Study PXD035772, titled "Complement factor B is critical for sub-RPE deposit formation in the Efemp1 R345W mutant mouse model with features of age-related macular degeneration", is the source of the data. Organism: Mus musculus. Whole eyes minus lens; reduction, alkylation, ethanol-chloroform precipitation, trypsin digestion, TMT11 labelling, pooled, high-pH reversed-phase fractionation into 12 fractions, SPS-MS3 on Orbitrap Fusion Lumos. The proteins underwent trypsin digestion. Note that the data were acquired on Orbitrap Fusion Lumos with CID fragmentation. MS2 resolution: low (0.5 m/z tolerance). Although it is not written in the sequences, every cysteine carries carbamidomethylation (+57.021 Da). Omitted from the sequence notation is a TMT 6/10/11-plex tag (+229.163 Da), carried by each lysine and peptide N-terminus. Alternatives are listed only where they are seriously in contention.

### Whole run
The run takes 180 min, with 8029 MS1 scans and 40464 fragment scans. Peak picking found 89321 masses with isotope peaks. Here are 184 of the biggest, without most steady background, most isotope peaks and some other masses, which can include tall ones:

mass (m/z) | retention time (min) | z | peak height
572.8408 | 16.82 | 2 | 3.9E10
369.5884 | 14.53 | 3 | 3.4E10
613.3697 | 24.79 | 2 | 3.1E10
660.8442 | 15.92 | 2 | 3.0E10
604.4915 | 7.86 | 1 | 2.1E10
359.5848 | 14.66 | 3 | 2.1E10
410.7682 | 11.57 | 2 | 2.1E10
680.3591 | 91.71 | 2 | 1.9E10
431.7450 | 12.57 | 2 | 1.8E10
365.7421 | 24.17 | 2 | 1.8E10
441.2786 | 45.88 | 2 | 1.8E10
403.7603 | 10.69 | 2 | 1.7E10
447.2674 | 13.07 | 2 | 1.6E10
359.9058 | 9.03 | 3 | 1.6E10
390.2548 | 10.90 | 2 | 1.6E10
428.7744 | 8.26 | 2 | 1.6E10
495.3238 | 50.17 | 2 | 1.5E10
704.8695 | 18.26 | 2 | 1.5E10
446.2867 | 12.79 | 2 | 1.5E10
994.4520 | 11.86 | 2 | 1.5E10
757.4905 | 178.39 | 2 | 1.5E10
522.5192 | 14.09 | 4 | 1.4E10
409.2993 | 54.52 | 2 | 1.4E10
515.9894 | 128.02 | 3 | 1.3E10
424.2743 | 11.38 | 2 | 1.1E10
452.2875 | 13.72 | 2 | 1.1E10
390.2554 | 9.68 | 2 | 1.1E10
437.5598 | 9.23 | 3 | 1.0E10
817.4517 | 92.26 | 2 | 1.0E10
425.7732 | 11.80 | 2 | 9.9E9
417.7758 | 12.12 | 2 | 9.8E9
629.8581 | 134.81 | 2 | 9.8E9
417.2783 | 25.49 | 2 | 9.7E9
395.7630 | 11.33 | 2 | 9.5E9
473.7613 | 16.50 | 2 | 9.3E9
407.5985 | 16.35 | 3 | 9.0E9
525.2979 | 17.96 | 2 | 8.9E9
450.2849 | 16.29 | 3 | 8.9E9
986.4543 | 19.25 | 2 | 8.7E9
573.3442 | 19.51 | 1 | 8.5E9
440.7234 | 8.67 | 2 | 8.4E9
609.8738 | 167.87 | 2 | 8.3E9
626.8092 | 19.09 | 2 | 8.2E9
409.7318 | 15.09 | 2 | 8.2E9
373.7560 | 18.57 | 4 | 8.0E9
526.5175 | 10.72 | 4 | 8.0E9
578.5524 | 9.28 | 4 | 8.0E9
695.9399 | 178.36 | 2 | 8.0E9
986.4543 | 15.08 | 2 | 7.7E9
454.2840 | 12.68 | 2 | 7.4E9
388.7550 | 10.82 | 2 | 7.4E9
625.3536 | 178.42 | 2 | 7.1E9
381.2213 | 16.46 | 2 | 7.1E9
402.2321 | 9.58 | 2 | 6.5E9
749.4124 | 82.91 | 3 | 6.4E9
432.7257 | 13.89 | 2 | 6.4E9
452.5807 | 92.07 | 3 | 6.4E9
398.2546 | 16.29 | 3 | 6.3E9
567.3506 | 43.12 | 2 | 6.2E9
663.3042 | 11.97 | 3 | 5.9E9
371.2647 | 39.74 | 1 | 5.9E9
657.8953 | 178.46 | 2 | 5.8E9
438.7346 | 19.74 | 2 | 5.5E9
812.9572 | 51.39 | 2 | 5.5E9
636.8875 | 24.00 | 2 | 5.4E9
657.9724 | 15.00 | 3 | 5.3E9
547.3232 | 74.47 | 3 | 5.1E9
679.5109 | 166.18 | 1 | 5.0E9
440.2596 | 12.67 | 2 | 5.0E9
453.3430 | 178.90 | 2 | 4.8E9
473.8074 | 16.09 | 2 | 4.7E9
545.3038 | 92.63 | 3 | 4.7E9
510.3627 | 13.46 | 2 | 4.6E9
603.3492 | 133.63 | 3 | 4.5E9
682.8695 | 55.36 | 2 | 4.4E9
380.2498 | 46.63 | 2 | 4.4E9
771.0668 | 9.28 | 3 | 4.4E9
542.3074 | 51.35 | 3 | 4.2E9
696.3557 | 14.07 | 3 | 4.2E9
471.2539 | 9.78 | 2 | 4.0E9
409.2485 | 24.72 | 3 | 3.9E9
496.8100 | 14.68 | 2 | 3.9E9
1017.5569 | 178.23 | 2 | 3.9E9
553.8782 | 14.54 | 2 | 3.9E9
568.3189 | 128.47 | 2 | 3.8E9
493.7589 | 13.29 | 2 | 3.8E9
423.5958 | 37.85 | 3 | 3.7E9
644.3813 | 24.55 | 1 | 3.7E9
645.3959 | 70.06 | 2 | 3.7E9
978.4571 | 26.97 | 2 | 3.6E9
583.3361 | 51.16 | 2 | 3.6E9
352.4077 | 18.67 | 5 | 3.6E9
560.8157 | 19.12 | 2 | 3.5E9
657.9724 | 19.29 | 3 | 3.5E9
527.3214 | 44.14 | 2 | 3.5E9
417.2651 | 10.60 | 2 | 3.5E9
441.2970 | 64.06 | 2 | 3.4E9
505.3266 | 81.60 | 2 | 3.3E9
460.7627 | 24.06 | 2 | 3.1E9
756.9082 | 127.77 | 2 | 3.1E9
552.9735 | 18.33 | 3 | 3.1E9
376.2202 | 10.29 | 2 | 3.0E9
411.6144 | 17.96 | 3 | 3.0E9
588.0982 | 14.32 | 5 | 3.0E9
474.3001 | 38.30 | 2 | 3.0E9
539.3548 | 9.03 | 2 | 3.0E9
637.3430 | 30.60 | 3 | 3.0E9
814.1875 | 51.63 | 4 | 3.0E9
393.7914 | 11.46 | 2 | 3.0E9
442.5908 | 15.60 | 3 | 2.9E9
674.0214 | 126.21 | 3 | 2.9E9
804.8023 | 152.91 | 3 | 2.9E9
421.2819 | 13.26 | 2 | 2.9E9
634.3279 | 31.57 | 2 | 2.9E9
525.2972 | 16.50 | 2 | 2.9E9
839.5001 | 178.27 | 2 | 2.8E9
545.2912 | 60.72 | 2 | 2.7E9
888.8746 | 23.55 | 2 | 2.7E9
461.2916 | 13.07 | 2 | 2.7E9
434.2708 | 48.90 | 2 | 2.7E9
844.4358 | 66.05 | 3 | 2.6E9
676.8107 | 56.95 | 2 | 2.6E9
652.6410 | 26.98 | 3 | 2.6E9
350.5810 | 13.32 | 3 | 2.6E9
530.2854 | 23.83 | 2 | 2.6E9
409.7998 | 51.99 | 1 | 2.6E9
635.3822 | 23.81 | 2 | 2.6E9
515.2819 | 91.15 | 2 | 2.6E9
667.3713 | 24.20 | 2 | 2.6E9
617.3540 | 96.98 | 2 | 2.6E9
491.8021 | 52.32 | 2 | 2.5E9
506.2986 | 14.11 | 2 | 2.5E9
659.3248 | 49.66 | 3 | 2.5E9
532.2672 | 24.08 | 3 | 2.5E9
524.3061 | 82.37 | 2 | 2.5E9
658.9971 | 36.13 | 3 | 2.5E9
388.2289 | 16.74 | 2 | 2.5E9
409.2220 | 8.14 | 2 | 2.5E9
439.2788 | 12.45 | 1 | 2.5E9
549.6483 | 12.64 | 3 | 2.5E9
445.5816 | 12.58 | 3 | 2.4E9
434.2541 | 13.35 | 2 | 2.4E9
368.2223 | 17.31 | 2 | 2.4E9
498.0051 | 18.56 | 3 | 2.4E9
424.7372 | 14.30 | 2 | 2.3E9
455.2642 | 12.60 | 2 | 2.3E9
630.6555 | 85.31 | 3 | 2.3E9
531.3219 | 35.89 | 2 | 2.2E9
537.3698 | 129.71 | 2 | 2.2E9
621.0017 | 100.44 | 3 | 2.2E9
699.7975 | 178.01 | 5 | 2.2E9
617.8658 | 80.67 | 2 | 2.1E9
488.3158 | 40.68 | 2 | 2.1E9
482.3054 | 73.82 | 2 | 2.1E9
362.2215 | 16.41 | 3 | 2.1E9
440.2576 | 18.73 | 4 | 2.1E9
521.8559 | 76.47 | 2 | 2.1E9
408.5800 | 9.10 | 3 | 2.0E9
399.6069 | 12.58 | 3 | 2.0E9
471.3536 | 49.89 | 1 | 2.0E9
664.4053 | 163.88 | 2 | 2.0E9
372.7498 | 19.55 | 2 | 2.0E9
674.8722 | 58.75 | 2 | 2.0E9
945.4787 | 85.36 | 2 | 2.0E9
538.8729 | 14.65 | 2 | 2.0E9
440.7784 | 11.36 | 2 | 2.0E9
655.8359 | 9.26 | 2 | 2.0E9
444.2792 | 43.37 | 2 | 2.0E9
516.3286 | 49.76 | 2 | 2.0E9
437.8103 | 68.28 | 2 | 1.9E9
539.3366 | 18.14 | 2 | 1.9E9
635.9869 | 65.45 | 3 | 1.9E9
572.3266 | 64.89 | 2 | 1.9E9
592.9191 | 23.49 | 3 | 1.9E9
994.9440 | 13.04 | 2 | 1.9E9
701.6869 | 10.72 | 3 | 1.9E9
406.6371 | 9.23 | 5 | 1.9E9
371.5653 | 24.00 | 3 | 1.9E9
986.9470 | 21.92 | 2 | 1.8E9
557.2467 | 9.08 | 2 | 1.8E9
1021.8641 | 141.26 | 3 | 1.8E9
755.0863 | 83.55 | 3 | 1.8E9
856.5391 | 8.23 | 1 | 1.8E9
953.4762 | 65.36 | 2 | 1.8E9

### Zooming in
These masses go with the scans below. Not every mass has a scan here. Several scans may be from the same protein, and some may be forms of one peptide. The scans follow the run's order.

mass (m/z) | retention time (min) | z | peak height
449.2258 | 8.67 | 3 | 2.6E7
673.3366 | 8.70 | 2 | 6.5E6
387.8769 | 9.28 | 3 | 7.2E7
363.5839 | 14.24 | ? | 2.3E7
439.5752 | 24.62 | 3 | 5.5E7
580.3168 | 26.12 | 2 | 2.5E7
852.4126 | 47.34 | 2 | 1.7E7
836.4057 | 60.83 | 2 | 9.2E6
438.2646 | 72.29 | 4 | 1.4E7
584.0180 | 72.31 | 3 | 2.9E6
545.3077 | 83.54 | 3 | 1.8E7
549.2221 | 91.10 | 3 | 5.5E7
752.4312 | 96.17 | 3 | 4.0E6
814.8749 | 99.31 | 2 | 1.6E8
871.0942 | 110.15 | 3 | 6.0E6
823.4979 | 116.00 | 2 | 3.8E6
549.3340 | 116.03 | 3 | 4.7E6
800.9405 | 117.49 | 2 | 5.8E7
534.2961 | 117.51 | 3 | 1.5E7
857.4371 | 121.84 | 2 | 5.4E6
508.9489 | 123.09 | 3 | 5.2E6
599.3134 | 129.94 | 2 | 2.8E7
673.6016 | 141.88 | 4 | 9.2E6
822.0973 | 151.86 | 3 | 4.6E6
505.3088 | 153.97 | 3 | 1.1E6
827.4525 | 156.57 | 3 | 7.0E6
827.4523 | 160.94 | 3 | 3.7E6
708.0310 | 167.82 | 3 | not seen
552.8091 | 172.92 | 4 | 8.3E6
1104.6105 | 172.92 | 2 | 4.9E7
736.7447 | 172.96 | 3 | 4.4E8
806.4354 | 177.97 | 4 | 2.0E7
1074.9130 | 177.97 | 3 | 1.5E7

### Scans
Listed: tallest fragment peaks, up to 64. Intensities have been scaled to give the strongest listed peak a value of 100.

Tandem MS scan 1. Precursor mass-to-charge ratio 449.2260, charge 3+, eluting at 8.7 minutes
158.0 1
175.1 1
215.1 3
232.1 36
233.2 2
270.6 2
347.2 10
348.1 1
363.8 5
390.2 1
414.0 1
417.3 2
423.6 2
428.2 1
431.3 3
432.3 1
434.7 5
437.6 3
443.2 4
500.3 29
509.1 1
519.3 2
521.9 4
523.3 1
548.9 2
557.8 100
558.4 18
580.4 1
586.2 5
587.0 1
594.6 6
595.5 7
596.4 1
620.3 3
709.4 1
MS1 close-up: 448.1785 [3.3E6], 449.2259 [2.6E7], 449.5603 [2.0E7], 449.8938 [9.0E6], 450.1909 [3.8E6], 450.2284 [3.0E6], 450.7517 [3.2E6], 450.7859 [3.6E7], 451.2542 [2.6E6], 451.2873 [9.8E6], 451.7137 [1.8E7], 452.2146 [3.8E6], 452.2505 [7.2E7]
Annotated peaks: 232.1 (y2), 347.2 (y3), 519.3 (y5), 620.3 (y6), 270.6 (b3²⁺), 363.8 (b5²⁺), 500.3 (b8²⁺), 557.8 (b9²⁺), 586.2 (b10²⁺), 215.1 (y2-NH3)
Hits:
* GPRGETGDDGR (prob. 99%)
Source protein: Collagen alpha-3(VI) chain (Col6a3, E9PWQ3)

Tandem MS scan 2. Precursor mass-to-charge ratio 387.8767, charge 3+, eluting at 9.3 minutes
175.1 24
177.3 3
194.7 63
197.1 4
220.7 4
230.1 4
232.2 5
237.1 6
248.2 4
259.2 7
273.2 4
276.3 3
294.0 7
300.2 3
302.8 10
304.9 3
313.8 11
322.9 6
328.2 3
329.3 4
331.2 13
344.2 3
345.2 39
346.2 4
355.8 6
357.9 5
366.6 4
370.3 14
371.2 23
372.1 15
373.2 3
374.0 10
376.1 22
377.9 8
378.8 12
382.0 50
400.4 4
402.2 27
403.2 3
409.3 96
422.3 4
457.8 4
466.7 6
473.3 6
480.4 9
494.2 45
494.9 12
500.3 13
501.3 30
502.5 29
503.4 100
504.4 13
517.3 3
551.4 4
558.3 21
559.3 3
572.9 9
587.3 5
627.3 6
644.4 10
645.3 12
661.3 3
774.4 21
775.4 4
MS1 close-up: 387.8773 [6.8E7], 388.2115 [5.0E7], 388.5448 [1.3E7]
Annotated peaks: 175.1 (y1), 331.2 (y2), 194.7 (y3²⁺), 517.3 (y4), 259.2 (y4²⁺), 302.8 (y5²⁺), 661.3 (y6), 409.3 (y8²⁺), 345.2 (b1), 402.2 (b2), 501.3 (b3), 558.3 (b4), 645.3 (b5), 774.4 (b6), 494.2 (b8²⁺), 370.3 (y3-H2O), 371.2 (y3-NH3), 500.3 (y4-NH3), 627.3 (b5-H2O), 378.8 (b6-H2O²⁺), 473.3 (a3), 382.0 (p-H2O³⁺), 403.2 (b2 13C), 559.3 (b4 13C), 775.4 (b6 13C)
Hits:
* DGVGSEGRR (prob. 99%)
Source protein: Collagen alpha-3(VI) chain (Col6a3, E9PWQ3)

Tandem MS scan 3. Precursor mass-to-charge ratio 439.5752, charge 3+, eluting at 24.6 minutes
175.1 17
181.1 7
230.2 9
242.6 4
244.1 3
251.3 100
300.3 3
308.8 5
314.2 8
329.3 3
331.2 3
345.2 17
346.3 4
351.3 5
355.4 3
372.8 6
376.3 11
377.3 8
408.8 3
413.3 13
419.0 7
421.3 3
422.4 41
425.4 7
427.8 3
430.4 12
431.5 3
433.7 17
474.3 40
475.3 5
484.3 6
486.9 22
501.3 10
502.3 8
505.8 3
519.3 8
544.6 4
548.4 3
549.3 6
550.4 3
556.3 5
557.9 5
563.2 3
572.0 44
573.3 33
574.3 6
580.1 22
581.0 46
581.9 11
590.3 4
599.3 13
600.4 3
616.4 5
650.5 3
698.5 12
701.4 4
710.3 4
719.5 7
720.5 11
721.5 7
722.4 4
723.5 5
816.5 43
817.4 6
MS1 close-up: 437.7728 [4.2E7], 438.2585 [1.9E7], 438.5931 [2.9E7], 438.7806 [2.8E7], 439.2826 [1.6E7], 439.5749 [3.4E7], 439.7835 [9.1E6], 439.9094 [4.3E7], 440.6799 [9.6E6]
Annotated peaks: 175.1 (y1), 331.2 (y2), 430.4 (y3), 501.3 (y4), 251.3 (y4²⁺), 616.4 (y5), 308.8 (y5²⁺), 372.8 (y6²⁺), 422.4 (y7²⁺), 486.9 (y8²⁺), 345.2 (b1), 474.3 (b2), 573.3 (b3), 701.4 (b4), 816.5 (b5), 408.8 (b5²⁺), 572.0 (b8²⁺), 314.2 (y2-NH3), 413.3 (y3-NH3), 599.3 (y5-NH3), 433.7 (p-H2O³⁺), 431.5 (y3 13C), 475.3 (b2 13C), 574.3 (b3 13C), 600.4 (y5-NH3 13C), 817.4 (b5 13C)
Hits:
* DEVQN(deam)AVRR (prob. 99%)
Source protein: Collagen alpha-3(VI) chain (Col6a3, E9PWQ3)

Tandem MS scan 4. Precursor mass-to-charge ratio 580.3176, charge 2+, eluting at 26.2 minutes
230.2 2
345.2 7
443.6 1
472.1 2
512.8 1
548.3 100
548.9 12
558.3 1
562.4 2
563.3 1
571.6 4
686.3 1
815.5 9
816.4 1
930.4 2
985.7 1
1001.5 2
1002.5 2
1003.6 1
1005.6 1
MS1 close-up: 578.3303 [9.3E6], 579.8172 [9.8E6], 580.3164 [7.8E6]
Annotated peaks: 815.5 (y7 or b5), 571.6 (p-H2O²⁺)
Hits:
* DEVQNAVR (prob. 90%)
Source protein: Collagen alpha-3(VI) chain (Col6a3, E9PWQ3)

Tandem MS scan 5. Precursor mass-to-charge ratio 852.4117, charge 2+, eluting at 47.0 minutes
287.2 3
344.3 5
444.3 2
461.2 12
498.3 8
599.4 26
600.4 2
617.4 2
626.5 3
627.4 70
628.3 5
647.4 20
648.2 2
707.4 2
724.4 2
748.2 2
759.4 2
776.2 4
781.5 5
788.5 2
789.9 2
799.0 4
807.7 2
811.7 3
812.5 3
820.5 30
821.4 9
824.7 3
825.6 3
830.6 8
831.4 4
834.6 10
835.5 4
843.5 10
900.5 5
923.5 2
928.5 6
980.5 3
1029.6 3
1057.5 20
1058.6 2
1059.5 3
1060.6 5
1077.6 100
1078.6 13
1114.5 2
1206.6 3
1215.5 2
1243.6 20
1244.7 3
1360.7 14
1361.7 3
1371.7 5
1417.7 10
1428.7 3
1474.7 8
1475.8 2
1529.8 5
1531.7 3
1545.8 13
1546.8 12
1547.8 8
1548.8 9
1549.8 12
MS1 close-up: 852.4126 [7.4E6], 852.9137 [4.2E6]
Annotated peaks: 461.2 (y4), 647.4 (y6), 923.5 (y8), 980.5 (y9), 1077.6 (y10), 1206.6 (y11), 1360.7 (y13), 1417.7 (y14), 287.2 (b1), 344.3 (b2), 498.3 (b4), 627.4 (b5), 724.4 (b6), 781.5 (b7), 928.5 (b8), 1057.5 (b9), 1114.5 (b10), 1243.6 (b11), 1371.7 (b12), 1428.7 (b13), 1529.8 (b14), 444.3 (y4-NH3), 759.4 (y7-NH3), 1059.5 (y10-H2O), 1060.6 (y10-NH3), 707.4 (b6-NH3), 599.4 (a5), 900.5 (a8), 1029.6 (a9), 843.5 (p-H2O²⁺), 628.3 (b5 13C), 648.2 (y6 13C), 1058.6 (b9 13C), 1078.6 (y10 13C), 1244.7 (b11 13C), 1361.7 (y13 13C)
Hits:
* GGPGQ(deam)PGFEGEQGTR (prob. 99%)
Source protein: Collagen alpha-3(VI) chain (Col6a3, E9PWQ3)

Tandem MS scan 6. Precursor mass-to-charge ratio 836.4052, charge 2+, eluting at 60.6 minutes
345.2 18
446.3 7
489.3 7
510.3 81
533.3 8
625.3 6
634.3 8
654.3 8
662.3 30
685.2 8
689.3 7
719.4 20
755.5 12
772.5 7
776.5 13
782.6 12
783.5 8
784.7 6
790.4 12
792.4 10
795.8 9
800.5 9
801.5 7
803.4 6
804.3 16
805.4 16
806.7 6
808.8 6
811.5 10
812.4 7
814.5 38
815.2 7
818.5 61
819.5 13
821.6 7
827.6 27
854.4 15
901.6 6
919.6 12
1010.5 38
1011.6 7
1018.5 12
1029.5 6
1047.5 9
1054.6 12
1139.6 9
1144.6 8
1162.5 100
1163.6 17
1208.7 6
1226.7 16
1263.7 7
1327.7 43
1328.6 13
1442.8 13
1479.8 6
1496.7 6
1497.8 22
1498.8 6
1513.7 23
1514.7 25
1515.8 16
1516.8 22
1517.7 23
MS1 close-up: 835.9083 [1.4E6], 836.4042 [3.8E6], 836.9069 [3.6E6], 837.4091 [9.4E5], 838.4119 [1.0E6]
Annotated peaks: 510.3 (y4), 625.3 (y5), 854.4 (y7), 1010.5 (y9), 1139.6 (y10), 1226.7 (y11), 1327.7 (y12), 345.2 (b1), 446.3 (b2), 533.3 (b3), 662.3 (b4), 719.4 (b5), 818.5 (b6), 919.6 (b7), 1047.5 (b8), 1162.5 (b9), 1263.7 (b10), 1497.8 (b12), 1208.7 (y11-H2O), 800.5 (b6-H2O), 901.6 (b7-H2O), 1029.5 (b8-H2O), 1144.6 (b9-H2O), 1479.8 (b12-H2O), 634.3 (a4), 827.6 (p-H2O²⁺), 819.5 (b6 13C), 1011.6 (y9 13C), 1163.6 (b9 13C), 1328.6 (y12 13C), 1498.8 (b12 13C)
Hits:
* DTSEGVTQDTFSR (prob. 99%)
Source protein: Collagen alpha-3(VI) chain (Col6a3, E9PWQ3)

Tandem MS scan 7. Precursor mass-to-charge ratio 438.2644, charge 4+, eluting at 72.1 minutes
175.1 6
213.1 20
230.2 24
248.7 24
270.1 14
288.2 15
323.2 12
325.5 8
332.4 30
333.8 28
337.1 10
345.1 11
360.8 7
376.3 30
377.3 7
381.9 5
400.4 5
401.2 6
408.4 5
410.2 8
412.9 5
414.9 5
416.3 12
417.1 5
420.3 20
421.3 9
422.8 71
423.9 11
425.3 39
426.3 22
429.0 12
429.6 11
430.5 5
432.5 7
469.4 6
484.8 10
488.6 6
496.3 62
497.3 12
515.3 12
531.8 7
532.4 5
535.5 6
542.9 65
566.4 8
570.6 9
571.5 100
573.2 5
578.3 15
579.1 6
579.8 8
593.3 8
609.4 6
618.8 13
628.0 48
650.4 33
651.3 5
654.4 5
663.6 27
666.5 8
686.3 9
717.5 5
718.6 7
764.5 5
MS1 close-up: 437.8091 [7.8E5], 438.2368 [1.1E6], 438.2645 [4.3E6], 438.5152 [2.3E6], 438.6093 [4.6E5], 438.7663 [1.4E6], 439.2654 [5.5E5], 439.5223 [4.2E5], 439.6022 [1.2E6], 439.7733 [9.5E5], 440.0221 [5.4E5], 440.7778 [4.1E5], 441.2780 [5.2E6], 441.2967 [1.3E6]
Annotated peaks: 175.1 (y1), 288.2 (y2), 425.3 (y3), 213.1 (y3²⁺), 496.3 (y4), 248.7 (y4²⁺), 609.4 (y5), 666.5 (y6), 333.8 (y6²⁺), 345.1 (b1), 416.3 (b2), 515.3 (b3), 542.9 (b6²⁺), 571.5 (b7²⁺), 628.0 (b8²⁺), 663.6 (b9²⁺), 764.5 (y7-NH3)
Hits:
* DAVKPDGIAHIR (prob. 99%)
Source protein: Collagen alpha-3(VI) chain (Col6a3, E9PWQ3)

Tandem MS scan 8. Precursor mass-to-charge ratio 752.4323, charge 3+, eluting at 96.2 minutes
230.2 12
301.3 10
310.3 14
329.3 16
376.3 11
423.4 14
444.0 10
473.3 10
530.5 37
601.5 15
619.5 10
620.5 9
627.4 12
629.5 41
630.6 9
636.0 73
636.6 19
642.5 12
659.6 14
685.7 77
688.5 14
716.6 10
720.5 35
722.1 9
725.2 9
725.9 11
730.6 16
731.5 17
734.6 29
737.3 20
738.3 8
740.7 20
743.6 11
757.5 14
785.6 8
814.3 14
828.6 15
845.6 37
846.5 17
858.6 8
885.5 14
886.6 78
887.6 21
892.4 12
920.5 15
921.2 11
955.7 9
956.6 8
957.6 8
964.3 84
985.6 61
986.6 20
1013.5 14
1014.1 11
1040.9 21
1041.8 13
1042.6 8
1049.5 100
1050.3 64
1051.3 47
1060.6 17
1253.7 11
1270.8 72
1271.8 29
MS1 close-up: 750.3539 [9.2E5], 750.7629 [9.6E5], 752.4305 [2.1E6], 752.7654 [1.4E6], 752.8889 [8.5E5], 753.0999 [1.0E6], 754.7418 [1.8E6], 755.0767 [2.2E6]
Annotated peaks: 619.5 (y3), 310.3 (y3²⁺), 845.6 (y5), 423.4 (y5²⁺), 1060.6 (y7), 1270.8 (y9), 636.0 (y9²⁺), 685.7 (y10²⁺), 814.3 (y12²⁺), 892.4 (y14²⁺), 920.5 (y15²⁺), 964.3 (y16²⁺), 329.3 (b1), 473.3 (b3), 530.5 (b4), 629.5 (b5), 757.5 (b6), 886.6 (b7), 985.6 (b8), 731.5 (y4-NH3), 828.6 (y5-NH3), 1253.7 (y9-NH3), 301.3 (a1), 858.6 (a7), 601.5 (y3-H2O or a5), 630.6 (b5 13C), 846.5 (y5 13C), 887.6 (b7 13C), 986.6 (b8 13C), 1271.8 (y9 13C)
Hits:
* VSGGVQEVPLSQPESKR (prob. 99%)
Source protein: Collagen alpha-3(VI) chain (Col6a3, E9PWQ3)

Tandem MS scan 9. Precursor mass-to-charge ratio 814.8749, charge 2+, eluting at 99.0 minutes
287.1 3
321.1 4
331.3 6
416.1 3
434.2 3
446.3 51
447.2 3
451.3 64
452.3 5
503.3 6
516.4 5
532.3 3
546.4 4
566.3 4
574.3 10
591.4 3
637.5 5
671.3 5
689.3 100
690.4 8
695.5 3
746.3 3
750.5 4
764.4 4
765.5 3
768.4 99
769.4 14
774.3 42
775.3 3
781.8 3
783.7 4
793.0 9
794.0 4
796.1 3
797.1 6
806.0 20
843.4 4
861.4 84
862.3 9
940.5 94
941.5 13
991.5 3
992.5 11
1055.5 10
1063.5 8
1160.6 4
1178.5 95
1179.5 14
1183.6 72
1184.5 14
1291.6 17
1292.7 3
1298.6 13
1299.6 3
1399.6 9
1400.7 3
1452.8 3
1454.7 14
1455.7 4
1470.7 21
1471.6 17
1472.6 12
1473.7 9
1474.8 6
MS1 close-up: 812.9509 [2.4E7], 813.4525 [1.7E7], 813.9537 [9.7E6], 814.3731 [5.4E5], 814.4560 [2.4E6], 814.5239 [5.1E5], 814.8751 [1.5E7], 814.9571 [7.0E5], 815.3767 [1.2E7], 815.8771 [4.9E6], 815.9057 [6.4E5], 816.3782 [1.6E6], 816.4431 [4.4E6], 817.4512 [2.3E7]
Annotated peaks: 451.3 (y3), 566.3 (y4), 768.4 (y6), 940.5 (y8), 1055.5 (y9), 1183.6 (y11), 1298.6 (y12), 331.3 (b1), 446.3 (b2), 503.3 (b3), 574.3 (b4), 689.3 (b5), 746.3 (b6), 861.4 (b7), 992.5 (b8), 1063.5 (b9), 1178.5 (b10), 1291.6 (b11), 1454.7 (b12), 321.1 (y2-NH3), 434.2 (y3-NH3), 750.5 (y6-H2O), 671.3 (b5-H2O), 843.4 (b7-H2O), 1160.6 (b10-H2O), 546.4 (a4), 806.0 (p-H2O²⁺), 447.2 (b2 13C), 452.3 (y3 13C), 690.4 (b5 13C), 769.4 (y6 13C), 862.3 (b7 13C), 941.5 (y8 13C), 1179.5 (b10 13C), 1184.5 (y11 13C), 1292.7 (b11 13C), 1299.6 (y12 13C), 1455.7 (b12 13C)
Hits:
* TDGADGDMADLYR (prob. 99%)
Source protein: Collagen alpha-3(VI) chain (Col6a3, E9PWQ3)

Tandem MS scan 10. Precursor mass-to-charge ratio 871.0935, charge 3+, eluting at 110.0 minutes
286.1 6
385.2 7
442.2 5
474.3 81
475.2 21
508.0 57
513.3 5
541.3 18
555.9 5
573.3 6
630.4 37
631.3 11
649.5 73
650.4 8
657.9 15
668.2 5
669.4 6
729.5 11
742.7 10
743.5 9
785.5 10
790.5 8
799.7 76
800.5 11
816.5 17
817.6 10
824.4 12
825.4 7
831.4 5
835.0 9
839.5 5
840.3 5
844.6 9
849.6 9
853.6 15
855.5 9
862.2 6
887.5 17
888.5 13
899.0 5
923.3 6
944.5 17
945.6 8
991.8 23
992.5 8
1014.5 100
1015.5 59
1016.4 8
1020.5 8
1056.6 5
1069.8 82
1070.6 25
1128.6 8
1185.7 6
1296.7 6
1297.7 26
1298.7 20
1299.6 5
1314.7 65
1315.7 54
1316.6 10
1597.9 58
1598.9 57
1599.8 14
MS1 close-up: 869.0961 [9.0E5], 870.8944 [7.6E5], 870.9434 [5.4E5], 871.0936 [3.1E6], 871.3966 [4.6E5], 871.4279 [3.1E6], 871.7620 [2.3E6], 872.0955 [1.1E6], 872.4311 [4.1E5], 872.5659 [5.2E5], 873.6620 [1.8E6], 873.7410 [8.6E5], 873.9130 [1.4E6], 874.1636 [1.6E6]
Annotated peaks: 474.3 (y4), 573.3 (y5), 729.5 (y7), 844.6 (y8), 1014.5 (y10), 508.0 (y10²⁺), 1297.7 (y13), 649.5 (y13²⁺), 816.5 (b6), 887.5 (b7), 944.5 (b8), 1128.6 (b10), 1185.7 (b11), 1314.7 (b12), 657.9 (b12²⁺), 1597.9 (b15), 799.7 (b15²⁺), 1020.5 (b20²⁺), 1069.8 (b21²⁺), 286.1 (y2-H2O), 669.4 (b5-H2O), 1296.7 (b12-H2O), 790.5 (b15-H2O²⁺), 630.4 (y6 or b4), 742.7 (y15²⁺ or b14²⁺), 991.8 (b19²⁺ or y21²⁺), 475.2 (y4 13C), 817.6 (b6 13C), 945.6 (b8 13C), 1015.5 (y10 13C), 1298.7 (y13 13C), 1315.7 (b12 13C), 1598.9 (b15 13C)
Hits:
* TGELGEAGPSGEP(ox)GIP(ox)GDVGVP(ox)GER (prob. 70%)
Source protein: Collagen, type IX, alpha 3 (Col9a3, A2ACT7), if the peptide is right

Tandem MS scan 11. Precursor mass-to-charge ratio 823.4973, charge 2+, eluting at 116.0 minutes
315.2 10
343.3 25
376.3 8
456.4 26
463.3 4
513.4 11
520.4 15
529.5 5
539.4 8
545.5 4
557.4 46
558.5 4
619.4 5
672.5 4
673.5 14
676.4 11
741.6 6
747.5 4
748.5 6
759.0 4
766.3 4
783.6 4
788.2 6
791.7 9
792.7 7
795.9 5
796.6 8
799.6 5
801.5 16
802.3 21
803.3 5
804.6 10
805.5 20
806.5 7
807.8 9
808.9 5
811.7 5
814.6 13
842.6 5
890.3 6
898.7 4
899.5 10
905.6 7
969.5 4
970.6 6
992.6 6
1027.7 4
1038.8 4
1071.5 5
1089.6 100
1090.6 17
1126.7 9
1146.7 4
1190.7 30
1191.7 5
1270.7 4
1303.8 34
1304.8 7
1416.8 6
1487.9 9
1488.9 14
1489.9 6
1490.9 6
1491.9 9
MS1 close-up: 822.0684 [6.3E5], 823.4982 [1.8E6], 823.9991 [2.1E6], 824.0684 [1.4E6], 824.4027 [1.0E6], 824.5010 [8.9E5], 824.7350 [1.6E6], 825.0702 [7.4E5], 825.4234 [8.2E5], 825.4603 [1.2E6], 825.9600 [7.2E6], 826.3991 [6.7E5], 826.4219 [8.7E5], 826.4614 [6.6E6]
Annotated peaks: 376.3 (y1), 463.3 (y2), 520.4 (y3), 619.4 (y4), 676.4 (y5), 747.5 (y6), 804.6 (y7), 905.6 (y8), 992.6 (y9), 1089.6 (y10), 545.5 (y10²⁺), 1190.7 (y11), 1303.8 (y12), 343.3 (b1), 456.4 (b2), 557.4 (b3), 741.6 (b5), 842.6 (b6), 899.5 (b7), 970.6 (b8), 1027.7 (b9), 1126.7 (b10), 1270.7 (b12), 539.4 (b3-H2O), 315.2 (a1), 529.5 (a3), 814.6 (p-H2O²⁺), 558.5 (b3 13C), 1090.6 (y10 13C), 1191.7 (y11 13C), 1304.8 (y12 13C)
Hits:
* ILTPSTGAGVGSK (prob. 99%)
Source protein: Collagen alpha-3(VI) chain (Col6a3, E9PWQ3)

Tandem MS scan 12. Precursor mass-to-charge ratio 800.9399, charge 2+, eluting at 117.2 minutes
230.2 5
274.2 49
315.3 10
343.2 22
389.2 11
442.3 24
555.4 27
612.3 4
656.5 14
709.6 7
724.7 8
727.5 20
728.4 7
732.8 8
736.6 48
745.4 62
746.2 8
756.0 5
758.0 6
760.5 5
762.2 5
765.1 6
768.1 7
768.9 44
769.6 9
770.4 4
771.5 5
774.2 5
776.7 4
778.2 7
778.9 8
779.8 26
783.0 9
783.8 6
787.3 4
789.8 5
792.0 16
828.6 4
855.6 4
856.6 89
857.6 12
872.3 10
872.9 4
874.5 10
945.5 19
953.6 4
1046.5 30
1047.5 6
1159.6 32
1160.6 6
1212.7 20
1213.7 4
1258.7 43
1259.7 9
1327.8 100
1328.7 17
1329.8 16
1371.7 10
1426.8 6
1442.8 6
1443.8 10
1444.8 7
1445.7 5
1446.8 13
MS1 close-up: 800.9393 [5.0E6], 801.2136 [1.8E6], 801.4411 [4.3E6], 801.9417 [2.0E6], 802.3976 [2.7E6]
Annotated peaks: 274.2 (y2), 389.2 (y3), 745.4 (y7), 874.5 (y8), 945.5 (y9), 1046.5 (y10), 1159.6 (y11), 1258.7 (y12), 343.2 (b1), 442.3 (b2), 555.4 (b3), 656.5 (b4), 727.5 (b5), 856.6 (b6), 953.6 (b7), 1212.7 (b10), 1327.8 (b11), 1426.8 (b12), 709.6 (b5-H2O), 315.3 (a1), 828.6 (a6), 792.0 (p-H2O²⁺), 746.2 (y7 13C), 857.6 (b6 13C), 1047.5 (y10 13C), 1160.6 (y11 13C), 1213.7 (b10 13C), 1259.7 (y12 13C), 1328.7 (b11 13C)
Hits:
* IVLTAEPSGDDVR (prob. 99%)
Source protein: Collagen alpha-3(VI) chain (Col6a3, E9PWQ3)

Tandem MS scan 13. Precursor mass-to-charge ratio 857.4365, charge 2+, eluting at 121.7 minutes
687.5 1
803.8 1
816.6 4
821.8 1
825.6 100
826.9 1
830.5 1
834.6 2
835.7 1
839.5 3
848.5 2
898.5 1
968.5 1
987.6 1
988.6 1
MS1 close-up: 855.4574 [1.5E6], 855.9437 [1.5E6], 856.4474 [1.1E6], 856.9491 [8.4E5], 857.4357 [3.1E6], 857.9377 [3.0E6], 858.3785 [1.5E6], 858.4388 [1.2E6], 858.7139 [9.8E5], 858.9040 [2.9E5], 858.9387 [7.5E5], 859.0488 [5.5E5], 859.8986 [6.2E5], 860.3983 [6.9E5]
Annotated peaks: 816.6 (b5), 848.5 (p-H2O²⁺)
Hits:
* QQ(deam)SLETAM(ox)SFVAR (prob. 45%)
* Q(deam)QSLETAM(ox)SFVAR (prob. 30%)
Source protein: Collagen alpha-3(VI) chain (Col6a3, E9PWQ3), if the peptide is right

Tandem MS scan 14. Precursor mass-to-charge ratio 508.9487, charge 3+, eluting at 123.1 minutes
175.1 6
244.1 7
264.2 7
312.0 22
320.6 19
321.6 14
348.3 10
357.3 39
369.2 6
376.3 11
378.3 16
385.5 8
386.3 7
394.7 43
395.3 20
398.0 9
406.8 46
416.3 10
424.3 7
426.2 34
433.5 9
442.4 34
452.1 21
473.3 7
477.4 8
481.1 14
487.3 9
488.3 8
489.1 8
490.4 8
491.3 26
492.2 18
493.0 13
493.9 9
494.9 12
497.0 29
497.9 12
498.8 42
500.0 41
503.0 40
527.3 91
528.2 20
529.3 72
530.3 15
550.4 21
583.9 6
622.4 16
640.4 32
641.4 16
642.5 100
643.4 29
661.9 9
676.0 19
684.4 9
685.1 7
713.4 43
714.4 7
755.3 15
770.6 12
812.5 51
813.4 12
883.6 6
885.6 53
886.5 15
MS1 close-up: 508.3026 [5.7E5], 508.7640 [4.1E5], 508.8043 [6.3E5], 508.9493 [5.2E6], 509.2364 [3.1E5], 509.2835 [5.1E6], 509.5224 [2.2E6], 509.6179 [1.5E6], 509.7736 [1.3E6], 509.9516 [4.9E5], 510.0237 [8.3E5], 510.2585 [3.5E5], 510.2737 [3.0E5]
Annotated peaks: 175.1 (y1), 426.2 (y3), 527.3 (y4), 264.2 (y4²⁺), 640.4 (y5), 755.3 (y6), 378.3 (y6²⁺), 812.5 (y7), 406.8 (y7²⁺), 883.6 (y8), 442.4 (y8²⁺), 498.8 (y9²⁺), 529.3 (b3), 642.5 (b4), 713.4 (b5), 770.6 (b6), 885.6 (b7), 550.4 (b9²⁺), 676.0 (b11²⁺), 622.4 (y5-H2O), 369.2 (y6-H2O²⁺), 503.0 (p-H2O³⁺), 528.2 (y4 13C), 530.3 (b3 13C), 641.4 (y5 13C), 643.4 (b4 13C), 714.4 (b5 13C), 813.4 (y7 13C), 886.5 (b7 13C)
Hits:
* ALDLAGDLTNHR (prob. 99%)
Source protein: Nuclear protein MDM1 (Mdm1, Q9D067)

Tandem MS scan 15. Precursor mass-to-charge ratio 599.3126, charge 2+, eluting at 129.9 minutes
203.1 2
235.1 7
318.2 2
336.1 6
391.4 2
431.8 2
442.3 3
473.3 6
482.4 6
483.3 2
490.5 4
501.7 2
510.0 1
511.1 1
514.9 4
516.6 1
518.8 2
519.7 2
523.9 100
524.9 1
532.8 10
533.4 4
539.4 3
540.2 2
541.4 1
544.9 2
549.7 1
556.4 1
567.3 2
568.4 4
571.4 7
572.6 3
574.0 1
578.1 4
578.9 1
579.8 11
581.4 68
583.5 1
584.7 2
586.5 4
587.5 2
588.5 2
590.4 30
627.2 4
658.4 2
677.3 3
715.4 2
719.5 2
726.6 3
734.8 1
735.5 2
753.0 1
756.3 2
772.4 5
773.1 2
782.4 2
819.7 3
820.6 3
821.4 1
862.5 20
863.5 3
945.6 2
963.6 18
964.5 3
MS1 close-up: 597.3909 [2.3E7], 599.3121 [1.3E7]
Annotated peaks: 235.1 (y2), 336.1 (y3), 627.2 (y6), 442.3 (b2), 571.4 (b3), 862.5 (b6), 963.6 (b7), 318.2 (y3-H2O), 590.4 (p-H2O²⁺), 572.6 (b3 13C), 863.5 (b6 13C), 964.5 (b7 13C)
Hits:
* LVESGFTTD (prob. 99%)
Source protein: Immunoglobulin heavy constant mu (Ighm, P01872)

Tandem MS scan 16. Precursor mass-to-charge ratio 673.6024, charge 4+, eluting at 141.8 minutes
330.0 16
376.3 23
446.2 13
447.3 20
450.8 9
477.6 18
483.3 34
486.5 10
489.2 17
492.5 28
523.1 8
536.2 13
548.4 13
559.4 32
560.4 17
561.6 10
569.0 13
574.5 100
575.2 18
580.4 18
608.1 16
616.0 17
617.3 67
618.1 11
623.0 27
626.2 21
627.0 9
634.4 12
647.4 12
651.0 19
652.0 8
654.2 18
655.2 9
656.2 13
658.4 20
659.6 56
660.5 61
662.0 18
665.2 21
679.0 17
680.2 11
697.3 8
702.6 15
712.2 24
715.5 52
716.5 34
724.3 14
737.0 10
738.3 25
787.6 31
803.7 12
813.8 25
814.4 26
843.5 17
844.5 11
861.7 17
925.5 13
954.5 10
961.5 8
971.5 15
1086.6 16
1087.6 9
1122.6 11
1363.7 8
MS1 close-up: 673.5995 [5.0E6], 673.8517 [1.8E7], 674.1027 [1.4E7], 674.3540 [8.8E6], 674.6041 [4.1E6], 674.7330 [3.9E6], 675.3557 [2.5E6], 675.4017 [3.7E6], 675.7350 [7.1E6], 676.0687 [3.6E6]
Annotated peaks: 446.2 (y4), 559.4 (y5), 658.4 (y6), 330.0 (y6²⁺), 715.5 (y7), 843.5 (y8), 971.5 (y9), 1086.6 (y10), 569.0 (b7²⁺), 626.2 (b8²⁺), 738.3 (b10²⁺), 492.5 (b10³⁺), 803.7 (b11²⁺), 574.5 (b12³⁺), 617.3 (b13³⁺), 659.6 (b14³⁺), 954.5 (y9-NH3), 486.5 (y9²⁺ or b10-H2O³⁺), 844.5 (y8 13C), 1087.6 (y10 13C)
Hits:
* TRPEFYLNSHMDQQGVISAIR (prob. 99%)
Source protein: Collagen alpha-3(VI) chain (Col6a3, E9PWQ3)

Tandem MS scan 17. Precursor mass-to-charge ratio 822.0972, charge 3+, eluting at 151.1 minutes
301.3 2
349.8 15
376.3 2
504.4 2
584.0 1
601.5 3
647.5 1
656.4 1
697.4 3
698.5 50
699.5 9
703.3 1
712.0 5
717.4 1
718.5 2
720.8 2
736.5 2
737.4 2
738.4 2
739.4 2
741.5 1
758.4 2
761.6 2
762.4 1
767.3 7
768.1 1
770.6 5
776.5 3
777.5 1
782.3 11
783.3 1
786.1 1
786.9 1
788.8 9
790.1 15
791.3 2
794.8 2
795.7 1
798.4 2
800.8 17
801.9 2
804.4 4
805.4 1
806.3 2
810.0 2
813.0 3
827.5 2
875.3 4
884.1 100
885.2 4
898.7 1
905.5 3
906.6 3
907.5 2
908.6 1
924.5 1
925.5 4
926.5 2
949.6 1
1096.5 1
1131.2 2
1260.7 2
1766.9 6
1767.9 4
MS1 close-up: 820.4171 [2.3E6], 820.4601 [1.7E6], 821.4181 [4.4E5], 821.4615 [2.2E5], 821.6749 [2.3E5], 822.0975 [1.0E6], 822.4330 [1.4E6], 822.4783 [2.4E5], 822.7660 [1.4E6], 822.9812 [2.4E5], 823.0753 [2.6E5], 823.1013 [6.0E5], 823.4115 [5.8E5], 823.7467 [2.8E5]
Annotated peaks: 601.5 (y4), 698.5 (y5), 349.8 (y5²⁺), 925.5 (y7), 720.8 (b10²⁺), 770.6 (b11²⁺), 1766.9 (b13), 884.1 (b13²⁺), 712.0 (b10-H2O²⁺), 761.6 (b11-H2O²⁺), 699.5 (y5 13C), 926.5 (y7 13C), 1767.9 (b13 13C)
Hits:
* TLDM(ox)ENFNTEVNIPPGAK (prob. 90%)
Source protein: Inter-alpha-trypsin inhibitor heavy chain H2 (Itih2, Q61703)

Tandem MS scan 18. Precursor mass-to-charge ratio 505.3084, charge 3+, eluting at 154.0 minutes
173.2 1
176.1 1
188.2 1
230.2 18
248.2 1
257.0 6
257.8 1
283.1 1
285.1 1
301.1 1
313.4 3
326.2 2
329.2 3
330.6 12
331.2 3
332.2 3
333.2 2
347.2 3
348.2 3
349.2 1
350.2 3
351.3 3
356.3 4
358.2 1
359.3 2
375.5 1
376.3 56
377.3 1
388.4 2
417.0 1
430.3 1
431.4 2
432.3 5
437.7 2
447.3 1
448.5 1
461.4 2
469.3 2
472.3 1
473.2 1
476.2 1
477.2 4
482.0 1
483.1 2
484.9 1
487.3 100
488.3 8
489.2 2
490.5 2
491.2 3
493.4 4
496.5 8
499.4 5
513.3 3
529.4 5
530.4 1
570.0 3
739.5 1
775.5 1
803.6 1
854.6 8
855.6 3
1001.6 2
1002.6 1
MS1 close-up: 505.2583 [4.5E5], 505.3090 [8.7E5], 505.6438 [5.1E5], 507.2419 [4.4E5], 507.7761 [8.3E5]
Annotated peaks: 376.3 (y1), 513.3 (y2), 330.6 (y3²⁺), 493.4 (y6²⁺), 529.4 (b3), 854.6 (b6), 1001.6 (b7), 570.0 (b8²⁺), 496.5 (y2-NH3), 499.4 (p-H2O³⁺), 377.3 (y1 13C), 530.4 (b3 13C), 855.6 (b6 13C), 1002.6 (b7 13C)
Hits:
* ISVPIDFHK (prob. 65%)
Source protein: DNA primase small subunit (Prim1, P20664), if the peptide is right

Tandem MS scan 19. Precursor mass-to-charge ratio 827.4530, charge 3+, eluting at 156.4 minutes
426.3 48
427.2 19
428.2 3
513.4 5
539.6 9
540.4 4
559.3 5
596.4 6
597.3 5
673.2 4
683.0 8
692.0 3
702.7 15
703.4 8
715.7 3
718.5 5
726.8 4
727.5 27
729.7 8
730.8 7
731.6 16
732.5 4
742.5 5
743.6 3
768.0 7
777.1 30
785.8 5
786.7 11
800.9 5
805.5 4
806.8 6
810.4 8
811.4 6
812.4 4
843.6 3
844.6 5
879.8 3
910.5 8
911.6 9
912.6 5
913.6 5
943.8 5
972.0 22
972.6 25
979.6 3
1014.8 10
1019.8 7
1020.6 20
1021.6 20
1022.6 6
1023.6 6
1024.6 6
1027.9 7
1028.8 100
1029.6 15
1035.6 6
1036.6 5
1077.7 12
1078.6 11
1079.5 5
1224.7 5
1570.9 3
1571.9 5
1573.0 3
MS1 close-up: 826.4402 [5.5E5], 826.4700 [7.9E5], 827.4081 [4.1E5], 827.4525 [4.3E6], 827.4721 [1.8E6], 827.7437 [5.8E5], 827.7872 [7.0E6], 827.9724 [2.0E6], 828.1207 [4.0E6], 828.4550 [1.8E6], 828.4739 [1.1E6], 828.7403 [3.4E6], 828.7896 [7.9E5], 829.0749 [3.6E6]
Annotated peaks: 426.3 (y4), 596.4 (y6), 910.5 (y9), 702.7 (y14²⁺), 559.3 (b4), 810.4 (b7), 1020.6 (b9), 1077.7 (b10), 1570.9 (b15), 972.0 (b19²⁺), 777.1 (b15-H2O²⁺), 805.5 (b16-H2O²⁺), 427.2 (y4 13C)
Hits:
* GSQGPPGPIGPP(ox)GLIGEQGIPGPR (prob. 70%)
Source protein: Collagen alpha-3(VI) chain (Col6a3, E9PWQ3), if the peptide is right

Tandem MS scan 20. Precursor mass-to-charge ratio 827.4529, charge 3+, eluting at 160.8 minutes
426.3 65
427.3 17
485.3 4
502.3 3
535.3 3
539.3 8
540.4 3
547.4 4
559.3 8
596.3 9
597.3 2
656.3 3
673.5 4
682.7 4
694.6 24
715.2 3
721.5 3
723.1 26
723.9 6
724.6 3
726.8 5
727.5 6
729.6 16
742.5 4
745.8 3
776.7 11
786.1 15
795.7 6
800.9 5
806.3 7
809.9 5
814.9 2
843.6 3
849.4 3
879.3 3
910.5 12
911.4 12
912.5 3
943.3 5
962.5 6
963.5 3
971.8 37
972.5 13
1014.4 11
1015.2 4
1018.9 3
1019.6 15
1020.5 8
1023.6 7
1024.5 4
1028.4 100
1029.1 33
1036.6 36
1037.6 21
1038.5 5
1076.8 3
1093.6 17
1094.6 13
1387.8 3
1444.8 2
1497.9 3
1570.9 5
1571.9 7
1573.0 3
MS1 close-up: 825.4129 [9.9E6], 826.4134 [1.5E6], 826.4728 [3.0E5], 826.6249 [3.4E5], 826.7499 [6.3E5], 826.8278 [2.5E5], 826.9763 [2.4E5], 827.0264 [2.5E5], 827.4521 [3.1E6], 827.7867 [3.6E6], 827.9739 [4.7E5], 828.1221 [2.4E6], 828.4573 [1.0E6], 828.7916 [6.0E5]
Annotated peaks: 426.3 (y4), 539.3 (y5), 596.3 (y6), 724.6 (y7), 910.5 (y9), 1023.6 (y10), 1387.8 (y14), 694.6 (y14²⁺), 1444.8 (y15), 723.1 (y15²⁺), 502.3 (b3), 559.3 (b4), 656.3 (b5), 1036.6 (b9), 1093.6 (b10), 729.6 (b14²⁺), 1570.9 (b15), 786.1 (b15²⁺), 971.8 (b19²⁺), 1028.4 (b20²⁺), 1076.8 (b21²⁺), 485.3 (b3-NH3), 962.5 (b19-H2O²⁺), 427.3 (y4 13C), 540.4 (y5 13C), 1024.5 (y10 13C), 1037.6 (b9 13C), 1094.6 (b10 13C)
Hits:
* GSQGPP(ox)GPIGPPGLIGEQGIPGPR (prob. 65%)
Source protein: Collagen alpha-3(VI) chain (Col6a3, E9PWQ3), if the peptide is right

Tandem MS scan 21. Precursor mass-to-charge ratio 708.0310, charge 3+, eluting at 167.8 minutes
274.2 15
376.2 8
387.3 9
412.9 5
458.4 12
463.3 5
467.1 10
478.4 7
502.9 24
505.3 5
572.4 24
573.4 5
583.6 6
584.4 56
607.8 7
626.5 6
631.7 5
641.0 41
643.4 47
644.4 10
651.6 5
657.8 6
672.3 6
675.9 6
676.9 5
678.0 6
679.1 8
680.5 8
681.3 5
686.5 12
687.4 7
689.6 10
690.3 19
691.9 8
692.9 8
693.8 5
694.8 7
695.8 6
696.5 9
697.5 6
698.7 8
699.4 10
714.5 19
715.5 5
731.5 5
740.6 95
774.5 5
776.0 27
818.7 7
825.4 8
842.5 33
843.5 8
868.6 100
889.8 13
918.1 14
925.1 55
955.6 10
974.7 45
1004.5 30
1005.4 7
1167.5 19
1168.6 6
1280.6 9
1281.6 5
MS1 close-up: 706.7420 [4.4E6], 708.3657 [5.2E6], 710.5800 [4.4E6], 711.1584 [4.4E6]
Annotated peaks: 274.2 (y2), 387.3 (y3), 458.4 (y4), 572.4 (y5), 643.4 (y6), 714.5 (y7), 842.5 (y8), 955.6 (y9), 478.4 (y9²⁺), 505.3 (b3), 1004.5 (b8), 502.9 (b8²⁺), 1167.5 (b9), 584.4 (b9²⁺), 1280.6 (b10), 641.0 (b10²⁺), 740.6 (b12²⁺), 776.0 (b13²⁺), 868.6 (b15²⁺), 925.1 (b16²⁺), 974.7 (b17²⁺), 825.4 (y8-NH3), 731.5 (b12-H2O²⁺), 573.4 (y5 13C), 644.4 (y6 13C), 715.5 (y7 13C), 843.5 (y8 13C), 1005.4 (b8 13C), 1168.6 (b9 13C), 1281.6 (b10 13C)
Hits:
* M(ox)AGPSEDAYLQAANALVR (prob. 85%)
* MAGP(ox)SEDAYLQAANALVR (prob. 10%)
Source protein: Collagen alpha-3(VI) chain (Col6a3, E9PWQ3)

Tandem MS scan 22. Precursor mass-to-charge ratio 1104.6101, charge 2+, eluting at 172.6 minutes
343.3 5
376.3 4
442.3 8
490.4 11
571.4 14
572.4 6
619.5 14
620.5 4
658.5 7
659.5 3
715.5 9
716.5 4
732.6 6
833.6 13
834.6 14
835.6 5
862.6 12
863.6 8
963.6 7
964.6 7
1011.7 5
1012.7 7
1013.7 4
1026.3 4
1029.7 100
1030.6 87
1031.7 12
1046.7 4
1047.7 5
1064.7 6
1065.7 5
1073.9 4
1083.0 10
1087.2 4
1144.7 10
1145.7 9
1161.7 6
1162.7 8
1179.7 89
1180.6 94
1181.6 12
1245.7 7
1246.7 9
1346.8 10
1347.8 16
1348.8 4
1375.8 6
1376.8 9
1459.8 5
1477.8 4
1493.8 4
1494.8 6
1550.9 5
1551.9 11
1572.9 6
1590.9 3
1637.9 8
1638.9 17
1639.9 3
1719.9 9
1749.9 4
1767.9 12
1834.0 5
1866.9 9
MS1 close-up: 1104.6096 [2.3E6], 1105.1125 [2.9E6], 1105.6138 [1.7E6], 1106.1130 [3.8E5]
Compared with scan 15, the neutral mass is about 1010.60 Da heavier. The peaks in common include that scan's b2, b3, b6 and b7. Moved by the same mass: that scan's y2 to 1245.7 (y9 here), y3 to 1346.8 (y10 here), y6 to 1637.9 (y13 here).
Annotated peaks: 376.3 (y1), 490.4 (y2), 619.5 (y3), 732.6 (y4), 833.6 (y5), 1029.7 (y7), 1144.7 (y8), 1245.7 (y9), 1346.8 (y10), 1493.8 (y11), 1550.9 (y12), 1637.9 (y13), 343.3 (b1), 442.3 (b2), 571.4 (b3), 658.5 (b4), 715.5 (b5), 862.6 (b6), 963.6 (b7), 1064.7 (b8), 1179.7 (b9), 1375.8 (b11), 1011.7 (y7-H2O), 1012.7 (y7-NH3), 1749.9 (y14-NH3), 1046.7 (b8-H2O), 1047.7 (b8-NH3), 1161.7 (b9-H2O), 1459.8 (b12-NH3), 1572.9 (b13-NH3), 834.6 (a6), 1347.8 (a11), 572.4 (b3 13C), 620.5 (y3 13C), 659.5 (b4 13C), 716.5 (b5 13C), 863.6 (b6 13C), 1013.7 (y7-NH3 13C), 1065.7 (b8 13C), 1145.7 (y8 13C)
Hits:
* LVESGFTTDPVTIENK (prob. 99%)
Source protein: Immunoglobulin heavy constant mu (Ighm, P01872)

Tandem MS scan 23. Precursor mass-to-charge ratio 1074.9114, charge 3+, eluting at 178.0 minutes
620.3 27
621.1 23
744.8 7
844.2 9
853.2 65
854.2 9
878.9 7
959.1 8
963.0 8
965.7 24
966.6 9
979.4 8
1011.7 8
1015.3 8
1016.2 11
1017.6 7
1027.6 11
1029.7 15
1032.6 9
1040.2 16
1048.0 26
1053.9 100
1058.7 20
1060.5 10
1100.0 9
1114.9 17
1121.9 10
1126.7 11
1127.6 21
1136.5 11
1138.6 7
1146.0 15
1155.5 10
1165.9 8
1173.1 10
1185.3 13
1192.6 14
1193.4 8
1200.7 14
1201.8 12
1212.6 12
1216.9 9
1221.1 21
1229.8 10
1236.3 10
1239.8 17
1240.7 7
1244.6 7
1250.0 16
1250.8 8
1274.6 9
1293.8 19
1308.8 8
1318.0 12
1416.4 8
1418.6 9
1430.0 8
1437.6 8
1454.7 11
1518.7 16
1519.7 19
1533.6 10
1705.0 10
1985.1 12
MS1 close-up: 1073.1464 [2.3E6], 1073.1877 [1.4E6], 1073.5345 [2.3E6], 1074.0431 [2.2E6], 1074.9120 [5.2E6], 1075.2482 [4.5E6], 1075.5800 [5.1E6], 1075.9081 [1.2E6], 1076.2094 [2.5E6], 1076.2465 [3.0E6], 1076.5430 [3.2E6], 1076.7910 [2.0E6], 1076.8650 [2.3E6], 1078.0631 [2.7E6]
Annotated peaks: 1029.7 (y7), 1126.7 (y8), 1239.8 (y9), 1705.0 (y14), 853.2 (y14²⁺), 1016.2 (y17²⁺), 1200.7 (y22²⁺), 1274.6 (y23²⁺), 1318.0 (y24²⁺), 878.9 (y24³⁺), 1192.6 (b10), 1293.8 (b11), 1518.7 (b13), 1011.7 (y7-H2O), 1308.8 (y24-H2O²⁺), 1040.2 (b19-H2O²⁺), 965.7 (y16²⁺ or y26³⁺), 1193.4 (b10 13C), 1240.7 (y9 13C)
Hits:
* VM(ox)LSFGPSGATPQPPGVDLPSPSRPEK (prob. 90%)
Source protein: Collagen alpha-3(VI) chain (Col6a3, E9PWQ3)

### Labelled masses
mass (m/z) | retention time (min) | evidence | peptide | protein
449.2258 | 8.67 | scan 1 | GPRGETGDDGR | Col6a3
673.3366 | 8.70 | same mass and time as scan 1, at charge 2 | GPRGETGDDGR | Col6a3
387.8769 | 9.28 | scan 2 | DGVGSEGRR | Col6a3
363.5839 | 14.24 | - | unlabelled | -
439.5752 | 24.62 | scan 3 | DEVQN(deam)AVRR | Col6a3
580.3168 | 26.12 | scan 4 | DEVQNAVR | Col6a3
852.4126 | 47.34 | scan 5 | GGPGQ(deam)PGFEGEQGTR | Col6a3
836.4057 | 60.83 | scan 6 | DTSEGVTQDTFSR | Col6a3
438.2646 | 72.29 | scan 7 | DAVKPDGIAHIR | Col6a3
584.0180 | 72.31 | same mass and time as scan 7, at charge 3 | DAVKPDGIAHIR | Col6a3
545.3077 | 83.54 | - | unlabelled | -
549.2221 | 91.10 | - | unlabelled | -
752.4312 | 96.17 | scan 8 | VSGGVQEVPLSQPESKR | Col6a3
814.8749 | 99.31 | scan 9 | TDGADGDMADLYR | Col6a3
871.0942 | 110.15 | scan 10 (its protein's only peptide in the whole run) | TGELGEAGPSGEP(ox)GIP(ox)GDVGVP(ox)GER (uncertain) | Col9a3, if the peptide is right (rests on one peptide)
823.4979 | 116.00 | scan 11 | ILTPSTGAGVGSK | Col6a3
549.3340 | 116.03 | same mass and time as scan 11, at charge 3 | ILTPSTGAGVGSK | Col6a3
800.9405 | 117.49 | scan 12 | IVLTAEPSGDDVR | Col6a3
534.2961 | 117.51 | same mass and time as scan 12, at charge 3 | IVLTAEPSGDDVR | Col6a3
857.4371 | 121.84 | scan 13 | QQ(deam)SLETAM(ox)SFVAR (only a guess) | Col6a3, if the peptide is right
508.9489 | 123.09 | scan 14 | ALDLAGDLTNHR | Mdm1
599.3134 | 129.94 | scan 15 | LVESGFTTD | Ighm
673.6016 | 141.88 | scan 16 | TRPEFYLNSHMDQQGVISAIR | Col6a3
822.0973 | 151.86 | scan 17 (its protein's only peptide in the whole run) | TLDM(ox)ENFNTEVNIPPGAK | Itih2 (rests on one peptide)
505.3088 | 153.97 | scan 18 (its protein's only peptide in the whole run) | ISVPIDFHK (uncertain) | Prim1, if the peptide is right (rests on one peptide)
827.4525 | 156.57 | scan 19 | GSQGPPGPIGPP(ox)GLIGEQGIPGPR (uncertain) | Col6a3, if the peptide is right
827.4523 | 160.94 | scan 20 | GSQGPP(ox)GPIGPPGLIGEQGIPGPR (uncertain) | Col6a3, if the peptide is right
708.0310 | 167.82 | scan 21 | M(ox)AGPSEDAYLQAANALVR (site uncertain) | Col6a3
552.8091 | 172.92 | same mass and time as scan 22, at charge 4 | LVESGFTTDPVTIENK | Ighm
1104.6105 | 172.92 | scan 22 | LVESGFTTDPVTIENK | Ighm
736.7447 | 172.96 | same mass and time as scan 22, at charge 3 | LVESGFTTDPVTIENK | Ighm
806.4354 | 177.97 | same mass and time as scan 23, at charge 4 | VM(ox)LSFGPSGATPQPPGVDLPSPSRPEK | Col6a3
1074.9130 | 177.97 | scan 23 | VM(ox)LSFGPSGATPQPPGVDLPSPSRPEK | Col6a3

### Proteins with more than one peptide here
- Scans 1, 2, 3, 4, 5, 6, 7, 8, 9, 11, 12, 16, 21 and 23: 14 peptides of Collagen alpha-3(VI) chain (Col6a3, E9PWQ3). These scans cover residues 750-767, 819-835, 1073-1093, 1134-1146, 1216-1228, 1290-1298, 1442-1453, 1606-1632, 1949-1961, 2210-2224, 2285-2304 and 2405-2417 of its 3284 residues. Scans 13, 19 and 20 may belong here too.
- Scans 15 and 22: 2 peptides of Immunoglobulin heavy constant mu (Ighm, P01872). These scans cover residues 155-170 of its 454 residues.